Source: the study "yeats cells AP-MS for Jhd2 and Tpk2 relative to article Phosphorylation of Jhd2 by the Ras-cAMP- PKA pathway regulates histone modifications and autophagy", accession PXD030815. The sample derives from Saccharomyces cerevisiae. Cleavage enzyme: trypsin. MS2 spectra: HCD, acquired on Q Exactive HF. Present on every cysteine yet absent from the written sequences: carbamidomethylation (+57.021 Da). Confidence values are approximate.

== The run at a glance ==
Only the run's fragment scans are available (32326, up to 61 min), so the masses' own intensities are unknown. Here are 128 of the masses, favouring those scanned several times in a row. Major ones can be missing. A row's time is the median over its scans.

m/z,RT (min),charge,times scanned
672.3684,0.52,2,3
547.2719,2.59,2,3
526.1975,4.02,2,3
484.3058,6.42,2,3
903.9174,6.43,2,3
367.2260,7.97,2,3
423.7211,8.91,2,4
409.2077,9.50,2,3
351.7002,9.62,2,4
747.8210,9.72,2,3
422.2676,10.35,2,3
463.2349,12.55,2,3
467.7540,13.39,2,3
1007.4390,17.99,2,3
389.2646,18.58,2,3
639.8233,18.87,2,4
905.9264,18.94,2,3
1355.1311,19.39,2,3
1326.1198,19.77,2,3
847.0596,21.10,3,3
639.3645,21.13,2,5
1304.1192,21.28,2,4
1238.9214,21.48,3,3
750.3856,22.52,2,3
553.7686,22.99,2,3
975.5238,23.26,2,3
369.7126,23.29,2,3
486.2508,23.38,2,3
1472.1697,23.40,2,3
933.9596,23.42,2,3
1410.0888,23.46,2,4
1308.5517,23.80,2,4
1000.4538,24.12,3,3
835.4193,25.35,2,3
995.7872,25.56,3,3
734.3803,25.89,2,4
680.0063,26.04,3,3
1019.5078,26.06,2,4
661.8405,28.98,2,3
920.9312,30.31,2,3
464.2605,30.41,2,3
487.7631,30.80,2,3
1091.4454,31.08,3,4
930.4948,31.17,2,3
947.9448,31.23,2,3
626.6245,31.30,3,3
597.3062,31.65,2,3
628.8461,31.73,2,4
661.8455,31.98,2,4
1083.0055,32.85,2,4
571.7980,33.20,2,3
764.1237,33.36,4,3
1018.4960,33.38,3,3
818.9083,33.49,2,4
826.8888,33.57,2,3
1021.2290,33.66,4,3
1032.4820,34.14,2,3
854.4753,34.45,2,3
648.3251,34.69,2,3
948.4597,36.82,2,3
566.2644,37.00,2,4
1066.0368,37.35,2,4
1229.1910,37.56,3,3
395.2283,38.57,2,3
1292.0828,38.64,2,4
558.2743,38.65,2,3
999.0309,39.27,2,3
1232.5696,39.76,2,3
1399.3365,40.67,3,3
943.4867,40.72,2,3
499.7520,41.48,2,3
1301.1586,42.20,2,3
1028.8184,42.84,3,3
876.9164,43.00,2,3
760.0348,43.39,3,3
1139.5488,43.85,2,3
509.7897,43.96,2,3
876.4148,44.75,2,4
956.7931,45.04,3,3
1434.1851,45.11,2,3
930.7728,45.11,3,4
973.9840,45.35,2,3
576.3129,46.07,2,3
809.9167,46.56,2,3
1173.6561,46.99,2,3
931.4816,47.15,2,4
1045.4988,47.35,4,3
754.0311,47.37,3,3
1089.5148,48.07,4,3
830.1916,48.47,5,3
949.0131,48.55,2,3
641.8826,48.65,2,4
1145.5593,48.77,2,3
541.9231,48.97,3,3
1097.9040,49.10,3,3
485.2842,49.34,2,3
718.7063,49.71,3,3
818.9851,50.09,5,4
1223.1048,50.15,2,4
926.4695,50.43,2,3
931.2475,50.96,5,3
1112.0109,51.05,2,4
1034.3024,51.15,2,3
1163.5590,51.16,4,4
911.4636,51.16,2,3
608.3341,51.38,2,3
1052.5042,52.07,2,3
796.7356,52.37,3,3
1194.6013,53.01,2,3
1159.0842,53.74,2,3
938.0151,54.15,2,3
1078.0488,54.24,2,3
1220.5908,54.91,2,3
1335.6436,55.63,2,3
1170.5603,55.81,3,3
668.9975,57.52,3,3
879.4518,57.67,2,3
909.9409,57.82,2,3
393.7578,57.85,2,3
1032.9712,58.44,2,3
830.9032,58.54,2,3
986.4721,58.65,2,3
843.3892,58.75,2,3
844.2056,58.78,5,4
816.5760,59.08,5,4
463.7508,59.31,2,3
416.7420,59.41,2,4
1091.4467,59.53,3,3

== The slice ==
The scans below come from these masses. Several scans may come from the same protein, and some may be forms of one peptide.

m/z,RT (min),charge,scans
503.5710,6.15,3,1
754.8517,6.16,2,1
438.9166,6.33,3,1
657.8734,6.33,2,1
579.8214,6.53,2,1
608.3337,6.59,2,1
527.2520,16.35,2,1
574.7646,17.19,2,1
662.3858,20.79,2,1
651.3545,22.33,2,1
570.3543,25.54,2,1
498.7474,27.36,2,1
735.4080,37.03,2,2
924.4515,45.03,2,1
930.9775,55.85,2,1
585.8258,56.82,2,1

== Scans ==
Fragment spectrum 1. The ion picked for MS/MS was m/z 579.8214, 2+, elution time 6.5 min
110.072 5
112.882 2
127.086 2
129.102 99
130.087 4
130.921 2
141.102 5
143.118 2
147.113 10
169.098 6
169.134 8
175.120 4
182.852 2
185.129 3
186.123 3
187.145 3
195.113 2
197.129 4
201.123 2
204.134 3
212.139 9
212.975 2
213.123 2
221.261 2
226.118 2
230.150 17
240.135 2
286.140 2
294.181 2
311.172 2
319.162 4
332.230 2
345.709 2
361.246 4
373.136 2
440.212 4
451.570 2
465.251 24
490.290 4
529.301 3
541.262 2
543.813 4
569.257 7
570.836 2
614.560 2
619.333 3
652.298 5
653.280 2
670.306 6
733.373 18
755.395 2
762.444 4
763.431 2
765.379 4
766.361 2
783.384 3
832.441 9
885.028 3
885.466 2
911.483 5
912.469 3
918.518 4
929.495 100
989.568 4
Identified fragments: 147.113 is y1+ +K | 361.246 is y3+ +TL | 490.290 is y4+ +E | 619.333 is y5+ +E | 733.373 is y6+ +N | 832.441 is y7+ +V | 929.495 is y8+ +P | 465.251 is y8++ | 529.301 is y9++ +K | 230.150 is b2+ +TK | 129.102 is y1-H2O+ | 130.087 is y1-NH3+ | 911.483 is y8-H2O+ | 912.469 is y8-NH3+ | 212.139 is b2-H2O+ | 213.123 is b2-NH3+ | 169.134 is int PV-CO | 197.129 is int PV | 311.172 is int PVN | 373.136 is int NEE | 440.212 is int PVNE | 569.257 is int PVNEE | 670.306 is int PVNEET
What it could be:
  TKPVNEETLK - 99%

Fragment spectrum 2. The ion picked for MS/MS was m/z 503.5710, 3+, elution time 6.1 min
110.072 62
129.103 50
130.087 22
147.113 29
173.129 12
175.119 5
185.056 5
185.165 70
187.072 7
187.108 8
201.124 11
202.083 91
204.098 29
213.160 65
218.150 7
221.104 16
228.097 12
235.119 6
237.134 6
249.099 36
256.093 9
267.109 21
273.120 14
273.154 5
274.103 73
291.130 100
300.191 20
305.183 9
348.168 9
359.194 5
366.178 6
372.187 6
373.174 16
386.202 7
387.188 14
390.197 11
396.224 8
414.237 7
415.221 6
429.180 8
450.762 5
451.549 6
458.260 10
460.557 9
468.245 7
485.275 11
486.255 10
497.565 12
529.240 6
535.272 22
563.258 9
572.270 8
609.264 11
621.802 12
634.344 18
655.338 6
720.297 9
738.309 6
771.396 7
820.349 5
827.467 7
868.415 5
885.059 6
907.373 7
Identified fragments: 147.113 is y1+ +K | 218.150 is y2+ +A | 305.183 is y3+ +S | 535.272 is y5+ +TE | 634.344 is y6+ +V | 771.396 is y7+ +H | 386.202 is y7++ | 572.270 is y10++ +ENE | 621.802 is y11++ +V | 460.557 is y12+++ +H | 267.109 is b2+ +EH | 366.178 is b3+ +V | 609.264 is b5+ +EN | 738.309 is b6+ +E | 129.103 is y1-H2O+ | 130.087 is y1-NH3+ | 201.124 is y2-NH3+ | 563.258 is y10-H2O++ | 249.099 is b2-H2O+ | 348.168 is b3-H2O+ | 720.297 is b6-H2O+ | 429.180 is b7-H2O++ | 529.240 is b9-H2O++ | 497.565 is p-H2O+++ | 110.072 is H immonium
What it could be:
  EHVENEHVTESAK - 99%

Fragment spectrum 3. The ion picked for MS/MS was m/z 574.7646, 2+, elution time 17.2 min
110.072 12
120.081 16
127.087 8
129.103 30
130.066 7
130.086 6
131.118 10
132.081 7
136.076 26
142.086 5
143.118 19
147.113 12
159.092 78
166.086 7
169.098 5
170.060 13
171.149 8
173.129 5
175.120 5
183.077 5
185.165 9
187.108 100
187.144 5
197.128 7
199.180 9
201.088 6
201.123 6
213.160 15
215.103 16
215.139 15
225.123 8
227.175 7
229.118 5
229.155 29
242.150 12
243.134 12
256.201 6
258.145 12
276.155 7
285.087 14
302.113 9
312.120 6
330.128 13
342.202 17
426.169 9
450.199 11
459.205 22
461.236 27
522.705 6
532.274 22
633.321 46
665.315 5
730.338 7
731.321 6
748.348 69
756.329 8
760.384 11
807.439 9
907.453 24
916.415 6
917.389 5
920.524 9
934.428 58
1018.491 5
Identified fragments: 147.113 is y1+ +K | 276.155 is y2+ +E | 461.236 is y4+ +GQ | 532.274 is y5+ +A | 633.321 is y6+ +T | 748.348 is y7+ +D | 934.428 is y8+ +W | 215.103 is b2+ +DV | 129.103 is y1-H2O+ | 130.086 is y1-NH3+ | 258.145 is y2-H2O+ | 730.338 is y7-H2O+ | 731.321 is y7-NH3+ | 916.415 is y8-H2O+ | 459.205 is y8-NH3++ | 187.108 is a2+ | 302.113 is int WD | 159.092 is W immonium
What it could be:
  DVWDTAGQEK - 99%

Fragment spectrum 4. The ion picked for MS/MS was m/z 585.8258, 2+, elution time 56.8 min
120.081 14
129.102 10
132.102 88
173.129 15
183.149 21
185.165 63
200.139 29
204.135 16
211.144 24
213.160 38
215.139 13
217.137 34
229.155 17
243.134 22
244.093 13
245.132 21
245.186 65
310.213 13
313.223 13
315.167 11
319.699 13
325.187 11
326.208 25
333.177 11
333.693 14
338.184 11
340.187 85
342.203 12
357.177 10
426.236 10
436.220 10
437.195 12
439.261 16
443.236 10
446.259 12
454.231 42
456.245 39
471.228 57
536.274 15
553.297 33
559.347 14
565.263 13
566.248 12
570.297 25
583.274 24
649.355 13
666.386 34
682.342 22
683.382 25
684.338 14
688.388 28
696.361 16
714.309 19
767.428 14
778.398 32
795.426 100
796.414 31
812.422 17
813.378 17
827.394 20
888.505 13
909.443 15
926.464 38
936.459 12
Identified fragments: 132.102 is y1+ +L | 245.186 is y2+ +L | 213.160 is b2+ +VI | 342.203 is b3+ +E | 456.245 is b4+ +N | 553.297 is b5+ +P | 666.386 is b6+ +L | 795.426 is b7+ +E | 926.464 is b8+ +M | 812.422 is y7-NH3+ | 536.274 is b5-NH3+ | 649.355 is b6-NH3+ | 778.398 is b7-NH3+ | 909.443 is b8-NH3+ | 185.165 is a2+ | 767.428 is a7+ | 325.187 is int NPL | 340.187 is int PLE | 357.177 is int IEN | 454.231 is int IENP | 471.228 is int PLEM
What it could be:
  VIENPLEMLL - 99%

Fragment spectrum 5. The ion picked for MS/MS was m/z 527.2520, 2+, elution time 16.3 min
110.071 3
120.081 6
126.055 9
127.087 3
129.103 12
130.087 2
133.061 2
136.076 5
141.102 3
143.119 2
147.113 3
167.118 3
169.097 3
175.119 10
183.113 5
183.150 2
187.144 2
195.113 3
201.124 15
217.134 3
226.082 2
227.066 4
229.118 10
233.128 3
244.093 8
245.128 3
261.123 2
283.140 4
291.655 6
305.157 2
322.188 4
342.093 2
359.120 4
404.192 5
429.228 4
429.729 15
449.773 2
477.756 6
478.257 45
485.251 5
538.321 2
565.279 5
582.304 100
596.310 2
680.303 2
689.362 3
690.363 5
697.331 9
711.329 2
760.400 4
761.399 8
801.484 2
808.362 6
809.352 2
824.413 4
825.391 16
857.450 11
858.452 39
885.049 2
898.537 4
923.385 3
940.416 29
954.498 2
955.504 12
Identified fragments: 175.119 is y1+ +R | 322.188 is y2+ +F | 485.251 is y3+ +Y | 582.304 is y4+ +P | 291.655 is y4++ | 697.331 is y5+ +D | 825.391 is y6+ +Q | 940.416 is y7+ +D | 229.118 is b2+ +ID | 565.279 is y4-NH3+ | 283.140 is y4-NH3++ | 680.303 is y5-NH3+ | 808.362 is y6-NH3+ | 404.192 is y6-H2O++ | 923.385 is y7-NH3+ | 201.124 is a2+ | 233.128 is int PY-CO | 244.093 is int DQ | 261.123 is int PY | 359.120 is int DQD | 120.081 is F immonium | 136.076 is Y immonium
What it could be:
  IDQDPYFR - 99%

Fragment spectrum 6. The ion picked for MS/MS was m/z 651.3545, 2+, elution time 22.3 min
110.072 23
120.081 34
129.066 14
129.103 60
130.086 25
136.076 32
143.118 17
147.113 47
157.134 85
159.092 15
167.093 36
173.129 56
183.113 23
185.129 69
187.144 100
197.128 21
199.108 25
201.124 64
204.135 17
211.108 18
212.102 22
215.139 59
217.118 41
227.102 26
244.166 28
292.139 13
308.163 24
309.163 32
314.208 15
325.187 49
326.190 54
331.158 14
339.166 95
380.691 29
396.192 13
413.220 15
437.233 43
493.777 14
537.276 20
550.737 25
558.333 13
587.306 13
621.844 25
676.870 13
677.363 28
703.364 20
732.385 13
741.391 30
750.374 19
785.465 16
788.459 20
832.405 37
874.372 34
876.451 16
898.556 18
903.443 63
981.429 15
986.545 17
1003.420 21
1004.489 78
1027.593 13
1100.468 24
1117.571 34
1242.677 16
Identified fragments: 147.113 is y1+ +K | 204.135 is y2+ +G | 703.364 is y6+ | 832.405 is y7+ +E | 903.443 is y8+ +A | 1004.489 is y9+ +T | 1117.571 is y10+ +L | 185.129 is b2+ +AL | 129.103 is y1-H2O+ | 130.086 is y1-NH3+ | 157.134 is a2+
What it could be:
  ALLTAEEEQLGK - 90%

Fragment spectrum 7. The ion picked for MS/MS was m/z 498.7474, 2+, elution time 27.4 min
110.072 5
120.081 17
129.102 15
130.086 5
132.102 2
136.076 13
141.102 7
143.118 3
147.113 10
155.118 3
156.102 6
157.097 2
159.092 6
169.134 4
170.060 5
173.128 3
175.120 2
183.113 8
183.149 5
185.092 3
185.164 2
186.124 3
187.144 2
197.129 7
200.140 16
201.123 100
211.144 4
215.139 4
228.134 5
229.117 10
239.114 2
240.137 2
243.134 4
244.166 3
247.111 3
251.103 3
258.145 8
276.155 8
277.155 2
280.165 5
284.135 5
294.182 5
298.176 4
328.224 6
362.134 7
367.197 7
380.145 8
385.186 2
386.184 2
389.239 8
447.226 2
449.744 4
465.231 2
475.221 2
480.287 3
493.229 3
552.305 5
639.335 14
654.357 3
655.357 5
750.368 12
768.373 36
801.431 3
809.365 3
Identified fragments: 147.113 is y1+ +K | 276.155 is y2+ +E | 389.239 is y3+ +L | 552.305 is y4+ +Y | 639.335 is y5+ +S | 768.373 is y6+ +E | 229.117 is b2+ +DI | 129.102 is y1-H2O+ | 130.086 is y1-NH3+ | 258.145 is y2-H2O+ | 750.368 is y6-H2O+ | 201.123 is a2+ | 215.139 is int IE-CO | 243.134 is int IE | 251.103 is int SY | 277.155 is int YL | 362.134 is int ESY-H2O | 380.145 is int ESY | 493.229 is int IESY | 136.076 is Y immonium
What it could be:
  DIESYLEK - 99%

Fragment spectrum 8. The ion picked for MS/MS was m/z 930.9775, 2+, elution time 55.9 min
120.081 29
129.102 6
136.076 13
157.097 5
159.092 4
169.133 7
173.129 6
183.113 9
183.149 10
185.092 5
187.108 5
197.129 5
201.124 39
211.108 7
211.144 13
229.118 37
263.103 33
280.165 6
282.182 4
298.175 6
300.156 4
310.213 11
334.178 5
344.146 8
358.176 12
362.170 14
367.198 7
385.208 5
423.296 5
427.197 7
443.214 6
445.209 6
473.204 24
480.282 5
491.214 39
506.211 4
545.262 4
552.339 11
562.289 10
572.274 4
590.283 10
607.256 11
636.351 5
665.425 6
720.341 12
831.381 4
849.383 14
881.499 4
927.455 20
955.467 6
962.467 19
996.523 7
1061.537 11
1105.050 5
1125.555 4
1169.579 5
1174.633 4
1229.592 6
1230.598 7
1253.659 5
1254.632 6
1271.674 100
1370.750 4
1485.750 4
Identified fragments: 506.211 is y4+ | 607.256 is y5+ +T | 720.341 is y6+ +L | 849.383 is y7+ +E | 962.467 is y8+ +I | 1061.537 is y9+ +V | 1174.633 is y10+ +L | 1271.674 is y11+ +P | 1370.750 is y12+ +V | 229.118 is b2+ +EV | 491.214 is b4+ +FD | 590.283 is b5+ +V | 129.102 is y1-H2O+ | 831.381 is y7-H2O+ | 1253.659 is y11-H2O+ | 211.108 is b2-H2O+ | 358.176 is b3-H2O+ | 473.204 is b4-H2O+ | 572.274 is b5-H2O+ | 201.124 is a2+ | 562.289 is a5+ | 169.133 is int VP-CO | 183.149 is int PL-CO | 197.129 is int VP | 211.144 is int PL | 263.103 is int FD | 310.213 is int VPL | 362.170 is int VFD | 423.296 is int PLVI | 552.339 is int PLVIE | 665.425 is int PLVIEL | 120.081 is F immonium
What it could be:
  EVFDVPLVIELTDDEK - 99%

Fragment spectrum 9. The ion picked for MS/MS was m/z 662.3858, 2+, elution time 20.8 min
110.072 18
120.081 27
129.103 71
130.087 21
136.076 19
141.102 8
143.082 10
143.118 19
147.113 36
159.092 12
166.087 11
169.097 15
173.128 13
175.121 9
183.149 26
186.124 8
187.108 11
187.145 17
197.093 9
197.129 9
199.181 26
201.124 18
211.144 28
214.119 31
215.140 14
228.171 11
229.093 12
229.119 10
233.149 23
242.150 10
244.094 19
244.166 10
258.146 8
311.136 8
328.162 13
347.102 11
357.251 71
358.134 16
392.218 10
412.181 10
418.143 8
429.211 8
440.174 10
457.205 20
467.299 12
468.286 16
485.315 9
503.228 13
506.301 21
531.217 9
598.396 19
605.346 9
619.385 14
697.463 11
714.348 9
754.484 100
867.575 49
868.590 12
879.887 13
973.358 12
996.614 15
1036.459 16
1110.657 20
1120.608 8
Identified fragments: 147.113 is y1+ +K | 357.251 is y3+ +PI | 485.315 is y4+ +Q | 598.396 is y5+ +I | 697.463 is y6+ +V | 754.484 is y7+ +G | 867.575 is y8+ +I | 996.614 is y9+ +E | 1110.657 is y10+ +N | 214.119 is b2+ +VN | 328.162 is b3+ +N | 457.205 is b4+ +E | 129.103 is y1-H2O+ | 130.087 is y1-NH3+ | 467.299 is y4-H2O+ | 468.286 is y4-NH3+ | 197.093 is b2-NH3+ | 311.136 is b3-NH3+ | 440.174 is b4-NH3+ | 186.124 is a2+ | 429.211 is a4+ | 183.149 is int PI-CO | 211.144 is int PI | 229.093 is int NN | 242.150 is int IQ | 244.094 is int NE | 358.134 is int NNE
What it could be:
  VNNEIGVIQPIK - 99%

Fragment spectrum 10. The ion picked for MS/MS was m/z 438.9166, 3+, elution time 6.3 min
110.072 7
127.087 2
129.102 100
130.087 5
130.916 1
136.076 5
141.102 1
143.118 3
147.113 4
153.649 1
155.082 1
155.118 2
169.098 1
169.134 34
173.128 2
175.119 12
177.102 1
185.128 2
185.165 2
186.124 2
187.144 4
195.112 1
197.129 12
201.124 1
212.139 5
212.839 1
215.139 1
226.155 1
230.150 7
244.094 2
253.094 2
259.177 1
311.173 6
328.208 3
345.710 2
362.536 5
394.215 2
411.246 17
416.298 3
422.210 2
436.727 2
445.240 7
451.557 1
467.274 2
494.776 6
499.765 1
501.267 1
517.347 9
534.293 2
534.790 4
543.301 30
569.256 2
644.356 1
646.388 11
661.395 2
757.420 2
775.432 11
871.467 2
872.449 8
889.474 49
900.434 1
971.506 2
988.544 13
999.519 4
Compared with scan 1, this peptide measures about 156.10 Da heavier. The peaks in common include that scan's b2+. Moved by the same mass: that scan's y3+ to 517.347 (y4+ here), y4+ to 646.388 (y5+ here), y5+ to 775.432 (y6+ here), y6+ to 889.474 (y7+ here), y7+ to 988.544 (y8+ here).
Identified fragments: 175.119 is y1+ +R | 416.298 is y3+ +LK | 517.347 is y4+ +T | 259.177 is y4++ | 646.388 is y5+ +E | 775.432 is y6+ +E | 889.474 is y7+ +N | 445.240 is y7++ | 988.544 is y8+ +V | 494.776 is y8++ | 543.301 is y9++ +P | 362.536 is y9+++ | 230.150 is b2+ +TK | 757.420 is y6-H2O+ | 871.467 is y7-H2O+ | 872.449 is y7-NH3+ | 436.727 is y7-NH3++ | 534.293 is y9-H2O++ | 534.790 is y9-NH3++ | 212.139 is b2-H2O+ | 169.134 is int PV-CO | 187.144 is int TL-CO | 197.129 is int PV | 215.139 is int TL | 226.155 is int KP | 244.094 is int NE | 311.173 is int PVN | 569.256 is int PVNEE
What it could be:
  TKPVNEETLKR - 98%

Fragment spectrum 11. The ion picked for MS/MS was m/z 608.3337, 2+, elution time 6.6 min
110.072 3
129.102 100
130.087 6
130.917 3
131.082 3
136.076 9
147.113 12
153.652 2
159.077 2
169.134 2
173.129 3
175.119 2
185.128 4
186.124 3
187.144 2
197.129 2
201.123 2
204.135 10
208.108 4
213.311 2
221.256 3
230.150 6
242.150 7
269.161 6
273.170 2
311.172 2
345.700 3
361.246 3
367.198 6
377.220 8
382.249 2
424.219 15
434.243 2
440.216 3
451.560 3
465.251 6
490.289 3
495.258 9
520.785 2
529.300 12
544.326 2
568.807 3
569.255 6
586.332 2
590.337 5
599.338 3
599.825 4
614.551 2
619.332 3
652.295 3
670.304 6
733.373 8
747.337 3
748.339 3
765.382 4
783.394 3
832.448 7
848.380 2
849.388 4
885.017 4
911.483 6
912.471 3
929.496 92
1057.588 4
Compared with scan 1, the neutral mass is about 57.02 Da heavier. The peaks in common include scan 1's y3+, y4+, y5+, y6+, y7+, y8+, y8++ and y9++.
Identified fragments: 147.113 is y1+ +K | 361.246 is y3+ +TL | 490.289 is y4+ +E | 619.332 is y5+ +E | 733.373 is y6+ +N | 832.448 is y7+ +V | 929.496 is y8+ +P | 465.251 is y8++ | 1057.588 is y9+ +K | 529.300 is y9++ | 159.077 is b2+ +GT | 242.150 is b5++ +KPV | 129.102 is y1-H2O+ | 130.087 is y1-NH3+ | 911.483 is y8-H2O+ | 912.471 is y8-NH3+ | 520.785 is y9-NH3++ | 269.161 is b3-H2O+ | 367.198 is b4-NH3+ | 131.082 is a2+ | 599.825 is p-NH3++ | 169.134 is int PV-CO | 197.129 is int PV | 230.150 is int TK | 311.172 is int PVN | 440.216 is int PVNE | 569.255 is int PVNEE | 670.304 is int PVNEET
What it could be:
  GTKPVNEETLK - 99%

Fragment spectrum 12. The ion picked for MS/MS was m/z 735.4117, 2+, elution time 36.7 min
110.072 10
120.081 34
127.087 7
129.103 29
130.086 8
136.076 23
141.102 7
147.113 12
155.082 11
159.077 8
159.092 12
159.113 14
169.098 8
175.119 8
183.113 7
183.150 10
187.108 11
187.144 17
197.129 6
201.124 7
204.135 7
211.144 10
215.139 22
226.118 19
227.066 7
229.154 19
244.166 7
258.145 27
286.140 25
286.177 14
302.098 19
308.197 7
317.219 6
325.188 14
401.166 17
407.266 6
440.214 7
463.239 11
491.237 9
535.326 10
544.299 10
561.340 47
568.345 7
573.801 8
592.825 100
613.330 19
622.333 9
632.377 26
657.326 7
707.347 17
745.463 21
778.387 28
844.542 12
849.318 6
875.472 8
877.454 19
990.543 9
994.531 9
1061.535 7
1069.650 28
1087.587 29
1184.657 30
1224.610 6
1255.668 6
Identified fragments: 175.119 is y1+ +R | 707.347 is y7+ | 778.387 is y8+ +A | 877.454 is y9+ +V | 990.543 is y10+ +L | 1087.587 is y11+ +P | 544.299 is y11++ | 592.825 is y12++ +P | 215.139 is b2+ +TL | 286.177 is b3+ +A | 197.129 is b2-H2O+ | 745.463 is b8-H2O+ | 187.144 is a2+ | 308.197 is int PPL | 407.266 is int PPLV | 535.326 is int PPLVAG | 120.081 is F immonium
What it could be:
  TLAPPLVAGFGEAAR - 99%

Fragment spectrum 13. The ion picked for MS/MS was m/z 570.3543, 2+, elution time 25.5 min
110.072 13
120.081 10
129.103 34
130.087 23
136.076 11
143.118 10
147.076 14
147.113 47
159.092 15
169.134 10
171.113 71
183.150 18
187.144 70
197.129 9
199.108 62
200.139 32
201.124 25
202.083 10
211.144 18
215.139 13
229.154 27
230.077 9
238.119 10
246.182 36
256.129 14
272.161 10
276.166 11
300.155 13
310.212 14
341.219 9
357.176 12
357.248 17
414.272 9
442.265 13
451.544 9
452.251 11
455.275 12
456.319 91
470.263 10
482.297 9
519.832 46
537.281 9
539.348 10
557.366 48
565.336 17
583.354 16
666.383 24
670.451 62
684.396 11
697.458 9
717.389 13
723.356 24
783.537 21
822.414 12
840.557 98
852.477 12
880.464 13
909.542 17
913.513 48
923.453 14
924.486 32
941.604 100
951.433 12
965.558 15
Identified fragments: 147.113 is y1+ +K | 246.182 is y2+ +V | 456.319 is y4+ +PI | 557.366 is y5+ +T | 670.451 is y6+ +L | 783.537 is y7+ +L | 840.557 is y8+ +G | 941.604 is y9+ +T | 519.832 is y10++ +P | 199.108 is b2+ +TP | 300.155 is b3+ +T | 357.176 is b4+ +G | 470.263 is b5+ +L | 684.396 is b7+ +LT | 129.103 is y1-H2O+ | 130.087 is y1-NH3+ | 229.154 is y2-NH3+ | 452.251 is b5-H2O+ | 565.336 is b6-H2O+ | 666.383 is b7-H2O+ | 171.113 is a2+ | 272.161 is a3+ | 442.265 is a5+ | 183.150 is int PI-CO | 187.144 is int LT-CO | 197.129 is int LT-H2O | 211.144 is int PI | 215.139 is int LT | 238.119 is int PTG-H2O | 256.129 is int PTG | 310.212 is int PIV | 482.297 is int PTGLL
What it could be:
  TPTGLLTPIVK - 99%

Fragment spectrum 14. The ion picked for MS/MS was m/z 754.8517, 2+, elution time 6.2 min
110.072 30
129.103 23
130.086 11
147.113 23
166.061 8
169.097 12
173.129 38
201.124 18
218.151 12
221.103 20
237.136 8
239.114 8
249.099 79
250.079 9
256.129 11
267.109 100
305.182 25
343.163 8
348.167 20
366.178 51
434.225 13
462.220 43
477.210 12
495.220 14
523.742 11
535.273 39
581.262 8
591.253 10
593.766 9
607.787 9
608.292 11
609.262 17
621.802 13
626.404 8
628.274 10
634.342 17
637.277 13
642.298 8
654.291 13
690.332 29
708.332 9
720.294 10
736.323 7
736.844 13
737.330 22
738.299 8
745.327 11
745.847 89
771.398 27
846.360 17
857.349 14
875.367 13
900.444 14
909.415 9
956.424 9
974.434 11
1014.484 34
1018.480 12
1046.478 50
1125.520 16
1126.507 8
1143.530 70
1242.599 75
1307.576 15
Same neutral mass as scan 2, at another charge and at about the same time. The peaks in common include scan 2's b6+, y1+, y2+, y3+, y5+, y6+, y7+ and y11++.
Identified fragments: 147.113 is y1+ +K | 218.151 is y2+ +A | 305.182 is y3+ +S | 434.225 is y4+ +E | 535.273 is y5+ +T | 634.342 is y6+ +V | 771.398 is y7+ +H | 900.444 is y8+ +E | 1014.484 is y9+ +N | 1143.530 is y10+ +E | 1242.599 is y11+ +V | 621.802 is y11++ | 690.332 is y12++ +H | 267.109 is b2+ +EH | 366.178 is b3+ +V | 495.220 is b4+ +E | 609.262 is b5+ +N | 738.299 is b6+ +E | 875.367 is b7+ +H | 974.434 is b8+ +V | 129.103 is y1-H2O+ | 130.086 is y1-NH3+ | 201.124 is y2-NH3+ | 1125.520 is y10-H2O+ | 1126.507 is y10-NH3+ | 249.099 is b2-H2O+ | 348.167 is b3-H2O+ | 477.210 is b4-H2O+ | 591.253 is b5-H2O+ | 720.294 is b6-H2O+ | 857.349 is b7-H2O+ | 956.424 is b8-H2O+ | 593.766 is b10-H2O++ | 637.277 is b11-H2O++ | 239.114 is a2+ | 745.847 is p-H2O++ | 237.136 is int HV | 343.163 is int VEN | 110.072 is H immonium
What it could be:
  EHVENEHVTESAK - 99%

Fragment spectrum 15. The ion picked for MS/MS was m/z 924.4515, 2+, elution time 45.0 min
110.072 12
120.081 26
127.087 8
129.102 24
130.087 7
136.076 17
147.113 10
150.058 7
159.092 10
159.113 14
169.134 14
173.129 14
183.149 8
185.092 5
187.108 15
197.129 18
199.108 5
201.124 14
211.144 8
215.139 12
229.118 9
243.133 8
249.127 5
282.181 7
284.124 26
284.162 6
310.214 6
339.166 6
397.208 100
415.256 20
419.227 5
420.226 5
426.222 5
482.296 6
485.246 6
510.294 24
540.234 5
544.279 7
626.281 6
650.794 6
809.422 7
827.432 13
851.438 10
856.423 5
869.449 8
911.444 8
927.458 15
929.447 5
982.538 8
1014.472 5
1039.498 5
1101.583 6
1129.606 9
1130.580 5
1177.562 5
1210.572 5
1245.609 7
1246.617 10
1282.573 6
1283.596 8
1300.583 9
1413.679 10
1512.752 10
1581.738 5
Identified fragments: 150.058 is y1+ +M | 249.127 is y2+ +V | 1177.562 is y10+ | 243.133 is b2+ +EL | 827.432 is b7+ | 1039.498 is b9+ +PD | 1300.583 is b11+ +TC | 650.794 is b11++ | 1413.679 is b12+ +L | 1512.752 is b13+ +V | 540.234 is b5-H2O+ | 809.422 is b7-H2O+ | 1282.573 is b11-H2O+ | 1581.738 is b14-H2O+ | 215.139 is a2+
What it could be:
  ELEDAIRPDTCLVSVM - 99%

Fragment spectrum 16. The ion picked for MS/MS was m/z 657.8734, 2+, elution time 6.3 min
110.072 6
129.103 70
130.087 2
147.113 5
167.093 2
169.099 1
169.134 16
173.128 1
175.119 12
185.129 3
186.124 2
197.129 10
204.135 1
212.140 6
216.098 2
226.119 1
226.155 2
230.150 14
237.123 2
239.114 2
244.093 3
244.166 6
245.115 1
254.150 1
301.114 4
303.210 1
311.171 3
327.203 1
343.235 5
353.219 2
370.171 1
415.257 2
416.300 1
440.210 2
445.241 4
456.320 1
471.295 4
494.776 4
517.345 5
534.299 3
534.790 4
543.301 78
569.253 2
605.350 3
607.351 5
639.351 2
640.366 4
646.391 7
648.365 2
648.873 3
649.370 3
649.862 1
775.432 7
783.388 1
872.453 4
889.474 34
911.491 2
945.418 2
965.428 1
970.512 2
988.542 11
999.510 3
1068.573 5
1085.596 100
Same neutral mass as scan 10, in a different charge state and at about the same time. Recurring here: scan 10's y4+, y5+, y6+, y7+, y7++, y8+, y8++ and y9++.
Identified fragments: 175.119 is y1+ +R | 416.300 is y3+ +LK | 517.345 is y4+ +T | 646.391 is y5+ +E | 775.432 is y6+ +E | 889.474 is y7+ +N | 445.241 is y7++ | 988.542 is y8+ +V | 494.776 is y8++ | 1085.596 is y9+ +P | 543.301 is y9++ | 607.351 is y10++ +K | 230.150 is b2+ +TK | 327.203 is b3+ +P | 872.453 is y7-NH3+ | 1068.573 is y9-NH3+ | 534.299 is y9-H2O++ | 534.790 is y9-NH3++ | 212.140 is b2-H2O+ | 648.873 is p-H2O++ | 169.134 is int PV-CO | 197.129 is int PV | 216.098 is int NE-CO | 226.155 is int KP | 244.093 is int NE | 311.171 is int PVN | 343.235 is int TLK | 569.253 is int PVNEE | 649.370 is p-H2O++ M+1
What it could be:
  TKPVNEETLKR - 99%

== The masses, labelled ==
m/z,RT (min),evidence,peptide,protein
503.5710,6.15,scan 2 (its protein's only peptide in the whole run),EHVENEHVTESAK,SMI1 (rests on one peptide)
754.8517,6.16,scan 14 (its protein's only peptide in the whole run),EHVENEHVTESAK,SMI1 (rests on one peptide)
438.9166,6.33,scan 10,TKPVNEETLKR,WRS1
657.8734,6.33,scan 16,TKPVNEETLKR,WRS1
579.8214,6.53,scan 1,TKPVNEETLK,WRS1
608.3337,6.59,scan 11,GTKPVNEETLK,WRS1
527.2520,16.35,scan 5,IDQDPYFR,WRS1
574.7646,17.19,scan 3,DVWDTAGQEK,GSP2 (or a close relative)
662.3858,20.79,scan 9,VNNEIGVIQPIK,NFS1
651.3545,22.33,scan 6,ALLTAEEEQLGK,LSO2
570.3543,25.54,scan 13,TPTGLLTPIVK,LAT1
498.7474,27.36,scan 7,DIESYLEK,LAT1
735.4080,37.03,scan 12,TLAPPLVAGFGEAAR,NFS1
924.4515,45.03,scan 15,ELEDAIRPDTCLVSVM,NFS1
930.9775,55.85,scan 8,EVFDVPLVIELTDDEK,WRS1
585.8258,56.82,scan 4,VIENPLEMLL,LAT1

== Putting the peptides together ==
- Scans 1, 5, 8, 10, 11 and 16: 5 peptides of Tryptophan--tRNA ligase, cytoplasmic (WRS1, Q12109). These scans cover residues 55-66, 132-147 and 257-264 of its 432 residues.
- Scans 4, 7 and 13: 3 peptides of Dihydrolipoyllysine-residue acetyltransferase component of pyruvate dehydrogenase complex, mitochondrial (LAT1, P12695). These scans cover residues 207-214, 350-360 and 473-482 of its 482 residues.
- Scans 9, 12 and 15: 3 peptides of Cysteine desulfurase, mitochondrial (NFS1, P25374). These scans cover residues 229-244, 246-257 and 336-350 of its 497 residues.